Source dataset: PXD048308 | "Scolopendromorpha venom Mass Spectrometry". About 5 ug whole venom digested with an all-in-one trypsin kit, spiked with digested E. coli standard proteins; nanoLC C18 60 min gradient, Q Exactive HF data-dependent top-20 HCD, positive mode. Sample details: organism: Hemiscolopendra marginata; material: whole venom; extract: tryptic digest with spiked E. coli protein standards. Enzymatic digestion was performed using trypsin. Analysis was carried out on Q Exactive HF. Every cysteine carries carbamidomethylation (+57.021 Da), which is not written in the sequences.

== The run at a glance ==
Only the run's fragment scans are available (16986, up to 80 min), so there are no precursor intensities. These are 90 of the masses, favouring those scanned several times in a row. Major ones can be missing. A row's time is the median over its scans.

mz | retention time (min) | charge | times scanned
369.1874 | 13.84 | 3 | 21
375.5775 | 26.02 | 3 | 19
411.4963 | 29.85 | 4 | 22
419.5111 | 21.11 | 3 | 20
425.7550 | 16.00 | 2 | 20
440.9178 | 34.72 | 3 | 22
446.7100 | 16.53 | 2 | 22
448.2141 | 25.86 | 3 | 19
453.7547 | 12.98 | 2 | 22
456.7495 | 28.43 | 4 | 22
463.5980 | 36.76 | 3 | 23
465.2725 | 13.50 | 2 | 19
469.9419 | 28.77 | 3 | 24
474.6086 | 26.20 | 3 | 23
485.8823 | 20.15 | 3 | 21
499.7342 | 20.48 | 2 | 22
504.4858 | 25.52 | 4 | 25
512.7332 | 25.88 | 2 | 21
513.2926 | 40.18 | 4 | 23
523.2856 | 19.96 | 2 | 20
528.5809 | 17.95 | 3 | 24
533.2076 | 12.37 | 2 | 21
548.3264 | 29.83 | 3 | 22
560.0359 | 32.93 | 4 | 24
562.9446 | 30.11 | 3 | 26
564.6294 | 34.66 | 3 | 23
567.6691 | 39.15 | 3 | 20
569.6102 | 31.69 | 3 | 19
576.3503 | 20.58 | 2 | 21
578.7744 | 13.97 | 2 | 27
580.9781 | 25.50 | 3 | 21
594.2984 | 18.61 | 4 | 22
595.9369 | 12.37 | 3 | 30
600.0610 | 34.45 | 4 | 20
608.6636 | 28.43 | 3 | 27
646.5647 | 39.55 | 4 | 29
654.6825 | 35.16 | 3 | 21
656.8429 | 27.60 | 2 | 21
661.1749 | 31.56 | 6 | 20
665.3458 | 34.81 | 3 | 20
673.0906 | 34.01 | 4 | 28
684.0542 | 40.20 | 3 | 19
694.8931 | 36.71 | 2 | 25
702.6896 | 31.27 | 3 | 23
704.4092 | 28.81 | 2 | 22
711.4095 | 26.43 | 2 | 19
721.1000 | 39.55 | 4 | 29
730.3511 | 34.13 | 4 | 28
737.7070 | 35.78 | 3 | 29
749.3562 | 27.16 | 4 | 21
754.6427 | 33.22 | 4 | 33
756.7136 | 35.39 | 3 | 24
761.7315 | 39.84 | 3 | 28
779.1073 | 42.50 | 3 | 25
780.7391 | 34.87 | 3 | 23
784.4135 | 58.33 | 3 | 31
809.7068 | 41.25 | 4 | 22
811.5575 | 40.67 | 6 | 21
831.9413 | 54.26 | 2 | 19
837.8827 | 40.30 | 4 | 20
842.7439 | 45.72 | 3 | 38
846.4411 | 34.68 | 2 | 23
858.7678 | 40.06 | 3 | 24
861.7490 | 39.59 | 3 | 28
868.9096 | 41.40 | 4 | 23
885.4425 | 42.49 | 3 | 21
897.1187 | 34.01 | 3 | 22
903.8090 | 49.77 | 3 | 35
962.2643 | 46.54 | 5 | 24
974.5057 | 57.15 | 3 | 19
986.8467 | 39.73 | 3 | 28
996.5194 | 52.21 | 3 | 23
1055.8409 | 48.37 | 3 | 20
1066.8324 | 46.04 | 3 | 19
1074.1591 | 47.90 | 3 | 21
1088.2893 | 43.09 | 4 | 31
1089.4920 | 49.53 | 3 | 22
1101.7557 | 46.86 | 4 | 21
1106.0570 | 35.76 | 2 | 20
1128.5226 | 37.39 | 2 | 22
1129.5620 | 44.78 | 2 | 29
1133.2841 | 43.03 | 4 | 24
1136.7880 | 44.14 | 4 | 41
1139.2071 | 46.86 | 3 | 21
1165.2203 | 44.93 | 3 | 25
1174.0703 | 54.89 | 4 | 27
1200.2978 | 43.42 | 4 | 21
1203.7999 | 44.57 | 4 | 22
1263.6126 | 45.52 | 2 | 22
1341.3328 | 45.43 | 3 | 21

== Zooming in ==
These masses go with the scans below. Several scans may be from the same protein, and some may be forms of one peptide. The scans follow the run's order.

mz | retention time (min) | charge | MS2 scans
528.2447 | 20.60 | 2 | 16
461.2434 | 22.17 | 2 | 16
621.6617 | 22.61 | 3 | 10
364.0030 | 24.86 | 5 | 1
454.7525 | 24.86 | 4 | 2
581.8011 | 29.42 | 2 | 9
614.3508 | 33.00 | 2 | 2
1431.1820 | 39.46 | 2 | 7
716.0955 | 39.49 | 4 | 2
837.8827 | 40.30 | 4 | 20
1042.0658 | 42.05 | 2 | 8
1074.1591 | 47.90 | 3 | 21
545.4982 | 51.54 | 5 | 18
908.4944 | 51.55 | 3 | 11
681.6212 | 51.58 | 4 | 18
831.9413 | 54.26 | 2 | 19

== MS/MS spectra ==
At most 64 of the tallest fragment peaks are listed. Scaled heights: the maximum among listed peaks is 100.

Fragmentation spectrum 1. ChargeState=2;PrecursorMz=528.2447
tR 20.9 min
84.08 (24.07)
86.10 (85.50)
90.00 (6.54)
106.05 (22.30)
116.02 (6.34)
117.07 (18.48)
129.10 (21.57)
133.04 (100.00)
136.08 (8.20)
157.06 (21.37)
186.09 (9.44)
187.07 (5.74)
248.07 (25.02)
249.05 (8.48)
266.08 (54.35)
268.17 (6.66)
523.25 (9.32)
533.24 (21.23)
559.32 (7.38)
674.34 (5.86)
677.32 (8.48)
Annotation: -
Rank 1: no peptide assigned

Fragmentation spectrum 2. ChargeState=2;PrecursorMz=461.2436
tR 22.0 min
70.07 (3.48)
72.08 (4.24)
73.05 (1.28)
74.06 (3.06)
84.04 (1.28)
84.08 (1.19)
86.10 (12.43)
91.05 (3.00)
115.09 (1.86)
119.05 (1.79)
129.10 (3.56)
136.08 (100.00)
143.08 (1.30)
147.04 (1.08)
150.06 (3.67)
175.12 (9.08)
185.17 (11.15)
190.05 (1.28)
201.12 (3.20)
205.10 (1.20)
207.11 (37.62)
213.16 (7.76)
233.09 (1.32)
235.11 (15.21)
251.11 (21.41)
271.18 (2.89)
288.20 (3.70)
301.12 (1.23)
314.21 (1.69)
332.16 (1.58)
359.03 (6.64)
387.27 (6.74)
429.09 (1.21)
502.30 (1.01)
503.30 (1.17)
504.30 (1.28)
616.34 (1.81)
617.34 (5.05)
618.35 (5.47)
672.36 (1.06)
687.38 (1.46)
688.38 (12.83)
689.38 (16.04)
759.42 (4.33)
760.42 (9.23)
Annotation: 72.08: immonium V; 86.10: immonium L/I; 115.09: int(AA-CO); 136.08: immonium Y; 143.08: int(AA); 175.12: y1; 185.17: int(VL-CO); 207.11: a2; 213.16: int(VL); 235.11: b2; 271.18: y2-NH3; 288.20: y2; 301.12: int(AND); 387.27: y3; 502.30: y4; 616.34: y5; 687.38: y6
Rank 1: YAANDVLR
Reliability: very high
Protein: Scol-DUF3472 (A0A646QFL5, Hemiscolopendra marginata)

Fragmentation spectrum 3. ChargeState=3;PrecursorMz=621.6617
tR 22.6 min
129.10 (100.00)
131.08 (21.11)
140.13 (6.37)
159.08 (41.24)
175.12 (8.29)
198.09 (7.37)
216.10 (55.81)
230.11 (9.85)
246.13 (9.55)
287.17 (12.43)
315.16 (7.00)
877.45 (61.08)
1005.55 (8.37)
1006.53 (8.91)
Annotation: 131.08: a2; 159.08: b2; 175.12: y1; 198.09: b3-H2O; 216.10: b3; 230.11: int(TQ); 287.17: a4; 315.16: b4; 877.45: y7; 1005.55: y8
Rank 1: TGGVTQNSIKPYQSINR
Reliability: high
Protein: Scol-DUF3472 (A0A646QFL5, Hemiscolopendra marginata)

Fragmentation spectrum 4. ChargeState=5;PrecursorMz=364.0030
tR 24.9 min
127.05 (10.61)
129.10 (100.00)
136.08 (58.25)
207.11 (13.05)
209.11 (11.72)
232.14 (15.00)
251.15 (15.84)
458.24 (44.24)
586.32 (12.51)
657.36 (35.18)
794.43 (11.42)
Annotation: 129.10: a2; 136.08: immonium Y; 209.11: int(HA); 232.14: y2; 251.15: int(LH); 458.24: y4; 586.32: y5; 657.36: y6; 794.43: y7
Rank 1: VGNKYSFLLHAKPEGR
Reliability: high
Protein: Scol-DUF3472 (A0A646QFL5, Hemiscolopendra marginata)

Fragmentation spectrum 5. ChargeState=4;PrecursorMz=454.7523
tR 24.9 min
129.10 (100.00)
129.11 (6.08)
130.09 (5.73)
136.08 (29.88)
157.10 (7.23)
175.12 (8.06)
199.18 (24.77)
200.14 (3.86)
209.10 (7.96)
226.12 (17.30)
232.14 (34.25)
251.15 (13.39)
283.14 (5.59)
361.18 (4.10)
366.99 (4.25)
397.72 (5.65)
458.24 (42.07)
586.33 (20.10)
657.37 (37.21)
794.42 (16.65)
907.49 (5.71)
The same neutral mass as scan 4, in a different charge state and at about the same time. Recurring here: that scan's y2, y4, y5, y6 and y7.
Annotation: 129.10: a2; 129.11: immonium R; 136.08: immonium Y; 157.10: b2; 175.12: y1; 200.14: int(AK); 209.10: int(HA); 232.14: y2; 251.15: int(LH); 361.18: y3; 397.72: y7++; 458.24: y4; 586.33: y5; 657.37: y6; 794.42: y7
Rank 1: VGNKYSFLLHAKPEGR
Reliability: very high
Protein: Scol-DUF3472 (A0A646QFL5, Hemiscolopendra marginata)

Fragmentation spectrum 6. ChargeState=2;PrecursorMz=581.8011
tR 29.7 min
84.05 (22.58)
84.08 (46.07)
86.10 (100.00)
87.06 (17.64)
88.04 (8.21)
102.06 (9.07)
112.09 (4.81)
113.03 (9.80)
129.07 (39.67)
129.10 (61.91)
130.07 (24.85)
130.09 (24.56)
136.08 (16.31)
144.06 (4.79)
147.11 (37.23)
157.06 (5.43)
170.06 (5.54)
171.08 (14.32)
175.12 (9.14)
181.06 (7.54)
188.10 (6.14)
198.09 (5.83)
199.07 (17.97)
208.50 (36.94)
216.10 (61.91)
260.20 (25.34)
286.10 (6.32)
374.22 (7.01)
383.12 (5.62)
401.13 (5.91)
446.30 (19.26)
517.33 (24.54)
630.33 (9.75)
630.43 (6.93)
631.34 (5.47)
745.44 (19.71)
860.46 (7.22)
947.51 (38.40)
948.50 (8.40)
Annotation: 84.08: immonium K-NH3; 86.10: immonium L/I; 87.06: immonium N; 88.04: immonium D; 129.10: y1-H2O; 130.09: y1-NH3; 147.11: y1; 188.10: a2; 198.09: b2-H2O; 199.07: b2-NH3; 216.10: b2; 260.20: y2; 286.10: b3-NH3; 401.13: b4-NH3; 446.30: y4; 517.33: y5; 630.43: y6; 745.44: y7; 860.46: y8; 947.51: y9
Rank 1: TNSDDLASVLK
Reliability: very high
Protein: Scol-DUF3472 (A0A646QFL5, Hemiscolopendra marginata)

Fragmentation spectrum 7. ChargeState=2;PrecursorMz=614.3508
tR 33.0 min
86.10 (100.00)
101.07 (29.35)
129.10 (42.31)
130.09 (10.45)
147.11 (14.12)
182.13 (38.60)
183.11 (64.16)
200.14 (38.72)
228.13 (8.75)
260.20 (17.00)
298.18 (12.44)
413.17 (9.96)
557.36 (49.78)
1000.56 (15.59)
Annotation: 86.10: immonium L/I; 101.07: a1; 129.10: y1-H2O; 130.09: y1-NH3; 147.11: y1; 200.14: a2; 228.13: b2; 260.20: y2; 298.18: int(LPS); 413.17: b4-NH3; 557.36: y5; 1000.56: y9
Rank 1: QVSDQLPSILK
Reliability: high
Protein: Scol-DUF3472 (A0A646QFL5, Hemiscolopendra marginata)

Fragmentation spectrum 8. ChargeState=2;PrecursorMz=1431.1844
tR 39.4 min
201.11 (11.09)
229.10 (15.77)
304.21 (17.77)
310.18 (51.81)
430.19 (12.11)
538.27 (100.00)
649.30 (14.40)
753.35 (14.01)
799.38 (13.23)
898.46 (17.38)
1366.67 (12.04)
Annotation: 201.11: int(PM-CO); 229.10: int(PM); 310.18: y2; 430.19: b4; 538.27: y4; 649.30: y5-NH3; 753.35: y6; 799.38: b8; 898.46: b9
Rank 1: KADDGQALVFCQYGTGGNILSQPMYK
Reliability: low
Protein: Cysteine-rich venom protein (A0A646QI21, Hemiscolopendra marginata), if the peptide is right

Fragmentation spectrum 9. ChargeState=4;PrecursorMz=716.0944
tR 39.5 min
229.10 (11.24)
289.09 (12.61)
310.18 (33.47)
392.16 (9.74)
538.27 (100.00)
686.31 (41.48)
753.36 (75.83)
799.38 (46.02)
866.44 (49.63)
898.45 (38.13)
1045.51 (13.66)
Annotation: 229.10: int(PM); 289.09: int(CQ); 310.18: y2; 392.16: int(PMY); 538.27: y4; 686.31: b7; 753.36: y6; 799.38: b8; 866.44: y7; 898.45: b9; 1045.51: b10
Rank 1: KADDGQALVFCQYGTGGNILSQPMYK
Reliability: high
Protein: Cysteine-rich venom protein (A0A646QI21, Hemiscolopendra marginata)

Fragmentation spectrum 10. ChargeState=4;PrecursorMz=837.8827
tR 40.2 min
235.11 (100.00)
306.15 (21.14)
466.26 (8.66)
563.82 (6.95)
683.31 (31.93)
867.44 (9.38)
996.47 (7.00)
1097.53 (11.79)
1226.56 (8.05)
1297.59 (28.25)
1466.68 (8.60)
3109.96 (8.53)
Annotation: -
Rank 1: unknown

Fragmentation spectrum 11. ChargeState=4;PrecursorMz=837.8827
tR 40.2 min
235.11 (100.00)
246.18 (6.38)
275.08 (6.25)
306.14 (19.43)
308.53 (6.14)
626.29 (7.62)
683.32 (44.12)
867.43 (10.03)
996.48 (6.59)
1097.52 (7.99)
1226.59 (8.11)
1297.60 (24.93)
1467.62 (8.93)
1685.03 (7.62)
Annotation: -
Rank 1: unknown

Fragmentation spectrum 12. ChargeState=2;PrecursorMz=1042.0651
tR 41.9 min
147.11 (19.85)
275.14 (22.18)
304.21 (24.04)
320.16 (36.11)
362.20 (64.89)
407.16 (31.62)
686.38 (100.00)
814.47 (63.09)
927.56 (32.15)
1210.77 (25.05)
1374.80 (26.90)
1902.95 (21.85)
Annotation: 147.11: y1; 320.16: b3; 362.20: y4; 407.16: int(YAGD); 686.38: y8; 814.47: y9; 927.56: y10
Rank 1: GVYAGDFYGLLIKGPAVSGAK
Reliability: high
Protein: Scol-DUF3472 (A0A646QFL5, Hemiscolopendra marginata)

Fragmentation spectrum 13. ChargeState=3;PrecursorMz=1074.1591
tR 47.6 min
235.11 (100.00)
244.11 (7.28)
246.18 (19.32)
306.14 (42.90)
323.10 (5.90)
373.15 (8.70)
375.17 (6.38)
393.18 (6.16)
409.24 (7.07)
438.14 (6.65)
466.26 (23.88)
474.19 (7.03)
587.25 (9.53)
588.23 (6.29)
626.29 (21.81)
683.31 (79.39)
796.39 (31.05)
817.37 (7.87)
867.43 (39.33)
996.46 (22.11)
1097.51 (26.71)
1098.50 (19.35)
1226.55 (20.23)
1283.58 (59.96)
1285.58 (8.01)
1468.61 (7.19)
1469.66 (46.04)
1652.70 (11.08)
Annotation: 235.11: b2; 244.11: int(WG); 246.18: y2; 306.14: b3; 373.15: int(WGE); 375.17: b4-H2O; 393.18: b4; 409.24: y3; 438.14: int(GCGY); 466.26: y4; 626.29: y5; 683.31: y6; 796.39: y7; 867.43: y8; 1097.51: y10; 1226.55: y11; 1283.58: y12; 1469.66: y13; 1652.70: b16
Rank 1: SFASSGGPMIGHYTQMVWGETEALGCGYVK
Reliability: very high
Protein: Cysteine-rich venom protein (A0A646QI21, Hemiscolopendra marginata)

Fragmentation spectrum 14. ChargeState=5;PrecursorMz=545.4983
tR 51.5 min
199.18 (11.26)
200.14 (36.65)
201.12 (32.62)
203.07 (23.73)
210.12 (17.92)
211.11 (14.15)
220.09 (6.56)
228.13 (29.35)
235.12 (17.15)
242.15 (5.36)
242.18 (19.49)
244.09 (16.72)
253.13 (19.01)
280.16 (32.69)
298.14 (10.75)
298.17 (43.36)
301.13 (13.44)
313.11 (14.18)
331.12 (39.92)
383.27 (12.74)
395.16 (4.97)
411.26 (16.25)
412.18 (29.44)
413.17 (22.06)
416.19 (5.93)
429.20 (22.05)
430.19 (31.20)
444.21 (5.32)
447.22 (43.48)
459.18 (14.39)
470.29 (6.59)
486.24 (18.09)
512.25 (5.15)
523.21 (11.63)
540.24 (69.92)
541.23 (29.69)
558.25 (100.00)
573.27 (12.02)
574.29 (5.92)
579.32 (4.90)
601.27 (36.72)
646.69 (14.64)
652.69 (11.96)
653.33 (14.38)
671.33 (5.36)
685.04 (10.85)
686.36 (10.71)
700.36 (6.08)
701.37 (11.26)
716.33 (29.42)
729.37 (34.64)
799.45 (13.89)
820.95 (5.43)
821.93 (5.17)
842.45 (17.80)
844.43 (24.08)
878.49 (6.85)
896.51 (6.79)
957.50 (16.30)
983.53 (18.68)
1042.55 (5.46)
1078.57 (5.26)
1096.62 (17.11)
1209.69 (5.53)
Annotation: 200.14: a2; 201.12: int(SI); 203.07: int(SD); 210.12: b2-H2O; 211.11: b2-NH3; 228.13: b2; 235.12: y2-H2O; 242.15: int(QL); 242.18: int(LK); 244.09: int(DQ); 253.13: y2; 280.16: int(LPS-H2O); 298.14: b3-NH3; 298.17: int(LPS); 301.13: int(YH); 313.11: int(SDQ-H2O); 331.12: int(SDQ); 411.26: int(LPSI); 412.18: b4-H2O; 413.17: b4-NH3; 416.19: y3; 430.19: b4; 444.21: int(SDQL); 470.29: int(ILKD); 486.24: int(GKYH); 540.24: b5-H2O; 541.23: b5-NH3; 558.25: b5; 579.32: y10++; 652.69: y17+++; 653.33: b6-H2O; 671.33: b6; 685.04: y18+++; 716.33: y6; 821.93: y14++; 844.43: y7; 878.49: y15++; 957.50: y8; 1209.69: b11
Rank 1: QVSDQLPSILKDIESIIKDGKYHP
Reliability: very high
Protein: Scol-DUF3472 (A0A646QFL5, Hemiscolopendra marginata)

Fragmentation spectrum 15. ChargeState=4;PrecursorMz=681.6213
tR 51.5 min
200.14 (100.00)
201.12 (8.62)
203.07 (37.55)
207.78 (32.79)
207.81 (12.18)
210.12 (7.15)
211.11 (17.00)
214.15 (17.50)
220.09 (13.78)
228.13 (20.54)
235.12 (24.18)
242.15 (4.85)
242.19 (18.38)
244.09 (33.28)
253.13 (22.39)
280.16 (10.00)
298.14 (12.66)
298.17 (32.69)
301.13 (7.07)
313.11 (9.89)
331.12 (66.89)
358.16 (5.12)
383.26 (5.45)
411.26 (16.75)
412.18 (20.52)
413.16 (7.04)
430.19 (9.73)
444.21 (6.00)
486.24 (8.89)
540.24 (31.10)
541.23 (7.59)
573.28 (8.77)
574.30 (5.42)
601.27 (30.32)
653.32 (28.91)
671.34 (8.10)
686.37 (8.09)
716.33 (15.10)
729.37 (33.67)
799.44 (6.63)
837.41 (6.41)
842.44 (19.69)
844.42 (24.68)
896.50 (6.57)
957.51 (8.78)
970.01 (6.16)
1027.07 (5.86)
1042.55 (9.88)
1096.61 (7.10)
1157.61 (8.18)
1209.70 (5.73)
The same neutral mass as scan 14, in a different charge state and at about the same time. Recurring here: scan 14's b2, b4, b6, b11, y2, y6, y7 and y8.
Annotation: 200.14: a2; 201.12: int(SI); 203.07: int(SD); 210.12: b2-H2O; 211.11: b2-NH3; 214.15: int(QL-CO); 228.13: b2; 235.12: y2-H2O; 242.15: int(QL); 242.19: int(LK); 244.09: int(DQ); 253.13: y2; 280.16: int(LPS-H2O); 298.14: b3-NH3; 298.17: int(LPS); 301.13: int(YH); 313.11: int(SDQ-H2O); 331.12: int(SDQ); 358.16: int(DIE); 411.26: int(LPSI); 412.18: b4-H2O; 413.16: b4-NH3; 430.19: b4; 444.21: int(SDQL); 486.24: int(GKYH); 540.24: b5-H2O; 541.23: b5-NH3; 653.32: b6-H2O; 671.34: b6; 716.33: y6; 837.41: b8-H2O; 844.42: y7; 957.51: y8; 970.01: y17-NH3++; 1027.07: y18++; 1157.61: y10; 1209.70: b11
Rank 1: QVSDQLPSILKDIESIIKDGKYHP
Reliability: high
Protein: Scol-DUF3472 (A0A646QFL5, Hemiscolopendra marginata)

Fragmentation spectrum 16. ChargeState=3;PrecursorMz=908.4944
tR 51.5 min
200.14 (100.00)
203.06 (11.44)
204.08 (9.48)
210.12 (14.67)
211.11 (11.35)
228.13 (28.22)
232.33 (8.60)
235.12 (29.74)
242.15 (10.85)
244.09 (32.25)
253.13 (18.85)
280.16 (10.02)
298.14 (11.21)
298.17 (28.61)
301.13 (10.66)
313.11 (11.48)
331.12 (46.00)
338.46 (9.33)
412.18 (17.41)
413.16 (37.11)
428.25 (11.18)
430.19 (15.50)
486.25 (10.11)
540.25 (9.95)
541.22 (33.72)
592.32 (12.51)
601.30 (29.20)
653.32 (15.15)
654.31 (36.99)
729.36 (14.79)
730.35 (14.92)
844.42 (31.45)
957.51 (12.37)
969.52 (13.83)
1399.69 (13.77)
The same neutral mass as scan 15, at another charge and at about the same time. Shared peaks include that scan's b2, b4, y2, y7 and y8.
Annotation: 200.14: a2; 203.06: int(SD); 210.12: b2-H2O; 211.11: b2-NH3; 228.13: b2; 235.12: y2-H2O; 242.15: int(QL); 244.09: int(DQ); 253.13: y2; 280.16: int(LPS-H2O); 298.14: b3-NH3; 298.17: int(LPS); 301.13: int(YH); 331.12: int(SDQ); 412.18: b4-H2O; 413.16: b4-NH3; 430.19: b4; 540.25: b5-H2O; 541.22: b5-NH3; 601.30: y5; 653.32: b6-H2O; 654.31: b6-NH3; 844.42: y7; 957.51: y8; 969.52: y17-H2O++
Rank 1: QVSDQLPSILKDIESIIKDGKYHP
Reliability: high
Protein: Scol-DUF3472 (A0A646QFL5, Hemiscolopendra marginata)

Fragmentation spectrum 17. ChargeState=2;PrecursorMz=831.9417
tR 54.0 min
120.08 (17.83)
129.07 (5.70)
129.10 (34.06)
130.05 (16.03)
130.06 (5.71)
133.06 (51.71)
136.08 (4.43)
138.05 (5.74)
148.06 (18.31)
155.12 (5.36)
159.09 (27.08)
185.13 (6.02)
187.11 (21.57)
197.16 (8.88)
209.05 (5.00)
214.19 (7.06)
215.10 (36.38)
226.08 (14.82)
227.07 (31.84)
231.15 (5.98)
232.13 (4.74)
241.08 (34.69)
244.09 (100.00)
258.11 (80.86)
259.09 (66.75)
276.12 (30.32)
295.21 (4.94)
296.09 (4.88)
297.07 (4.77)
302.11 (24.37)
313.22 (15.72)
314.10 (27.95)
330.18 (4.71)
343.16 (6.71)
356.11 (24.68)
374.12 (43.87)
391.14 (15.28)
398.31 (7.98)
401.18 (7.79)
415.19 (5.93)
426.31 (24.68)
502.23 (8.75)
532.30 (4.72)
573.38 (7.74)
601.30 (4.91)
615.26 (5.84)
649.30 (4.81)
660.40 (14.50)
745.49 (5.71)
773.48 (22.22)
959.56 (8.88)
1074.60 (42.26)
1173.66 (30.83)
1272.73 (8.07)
Annotation: 120.08: immonium F; 130.05: y1-H2O; 148.06: y1; 159.09: immonium W; 185.13: int(LA); 187.11: int(DV-CO); 214.19: a2; 215.10: int(DV); 244.09: int(DQ); 258.11: y2-H2O; 259.09: y2-NH3; 276.12: y2; 295.21: b3-H2O; 302.11: int(WD); 313.22: b3; 343.16: int(VDQ); 374.12: y3-NH3; 391.14: y3; 398.31: a4; 415.19: int(LWD); 426.31: b4; 502.23: int(SLWD); 573.38: b5; 660.40: b6; 745.49: a7; 773.48: b7; 959.56: b8; 1074.60: b9; 1173.66: b10; 1272.73: b11
Rank 1: KLAIFSLWDVVDQE
Reliability: very high
Protein: Scol-DUF3472 (A0A646QFL5, Hemiscolopendra marginata)

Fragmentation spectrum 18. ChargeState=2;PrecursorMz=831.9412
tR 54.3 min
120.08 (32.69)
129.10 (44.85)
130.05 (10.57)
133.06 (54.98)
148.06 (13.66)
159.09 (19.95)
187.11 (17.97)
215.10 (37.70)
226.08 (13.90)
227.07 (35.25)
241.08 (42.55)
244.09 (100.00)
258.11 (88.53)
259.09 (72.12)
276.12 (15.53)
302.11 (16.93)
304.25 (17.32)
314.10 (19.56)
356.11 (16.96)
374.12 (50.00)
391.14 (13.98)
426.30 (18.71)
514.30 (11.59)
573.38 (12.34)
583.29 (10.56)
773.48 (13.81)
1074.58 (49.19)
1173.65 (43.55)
Same precursor as scan 17 and at about the same time. Shared peaks include that scan's b4, b5, b7, b9, b10, y1, y2 and y3.
Annotation: 120.08: immonium F; 130.05: y1-H2O; 148.06: y1; 159.09: immonium W; 187.11: int(DV-CO); 215.10: int(DV); 244.09: int(DQ); 258.11: y2-H2O; 259.09: y2-NH3; 276.12: y2; 302.11: int(WD); 374.12: y3-NH3; 391.14: y3; 426.30: b4; 573.38: b5; 773.48: b7; 1074.58: b9; 1173.65: b10
Rank 1: KLAIFSLWDVVDQE
Reliability: very high
Protein: Scol-DUF3472 (A0A646QFL5, Hemiscolopendra marginata)

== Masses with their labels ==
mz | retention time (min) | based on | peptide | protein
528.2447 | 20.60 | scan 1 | not assigned | -
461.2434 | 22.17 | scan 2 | YAANDVLR | Scol-DUF3472 (A0A646QFL5)
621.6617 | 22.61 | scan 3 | TGGVTQNSIKPYQSINR | Scol-DUF3472 (A0A646QFL5)
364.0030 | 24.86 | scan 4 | VGNKYSFLLHAKPEGR | Scol-DUF3472 (A0A646QFL5)
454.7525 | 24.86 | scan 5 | VGNKYSFLLHAKPEGR | Scol-DUF3472 (A0A646QFL5)
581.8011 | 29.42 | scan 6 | TNSDDLASVLK | Scol-DUF3472 (A0A646QFL5)
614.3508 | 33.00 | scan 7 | QVSDQLPSILK | Scol-DUF3472 (A0A646QFL5)
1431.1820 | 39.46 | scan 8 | KADDGQALVFCQYGTGGNILSQPMYK (uncertain) | Cysteine-rich venom protein (A0A646QI21), if the peptide is right
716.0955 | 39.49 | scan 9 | KADDGQALVFCQYGTGGNILSQPMYK | Cysteine-rich venom protein (A0A646QI21)
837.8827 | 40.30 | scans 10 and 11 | not assigned | -
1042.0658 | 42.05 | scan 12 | GVYAGDFYGLLIKGPAVSGAK | Scol-DUF3472 (A0A646QFL5)
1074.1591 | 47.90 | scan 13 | SFASSGGPMIGHYTQMVWGETEALGCGYVK | Cysteine-rich venom protein (A0A646QI21)
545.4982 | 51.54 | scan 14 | QVSDQLPSILKDIESIIKDGKYHP | Scol-DUF3472 (A0A646QFL5)
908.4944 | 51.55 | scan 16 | QVSDQLPSILKDIESIIKDGKYHP | Scol-DUF3472 (A0A646QFL5)
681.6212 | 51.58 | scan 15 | QVSDQLPSILKDIESIIKDGKYHP | Scol-DUF3472 (A0A646QFL5)
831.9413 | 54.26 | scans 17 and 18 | KLAIFSLWDVVDQE | Scol-DUF3472 (A0A646QFL5)

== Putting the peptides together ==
- Scans 2, 3, 4, 5, 6, 7, 12, 14, 15, 16, 17 and 18: 8 peptides of Scol-DUF3472 (A0A646QFL5, Hemiscolopendra marginata). These scans cover residues 29-36, 151-171, 232-245, 247-257, 284-299 and 394-434 of its 434 residues.
- Scans 9 and 13: 2 peptides of Cysteine-rich venom protein (A0A646QI21, Hemiscolopendra marginata). These scans cover residues 136-191 of its 212 residues. Scan 8 may belong here too.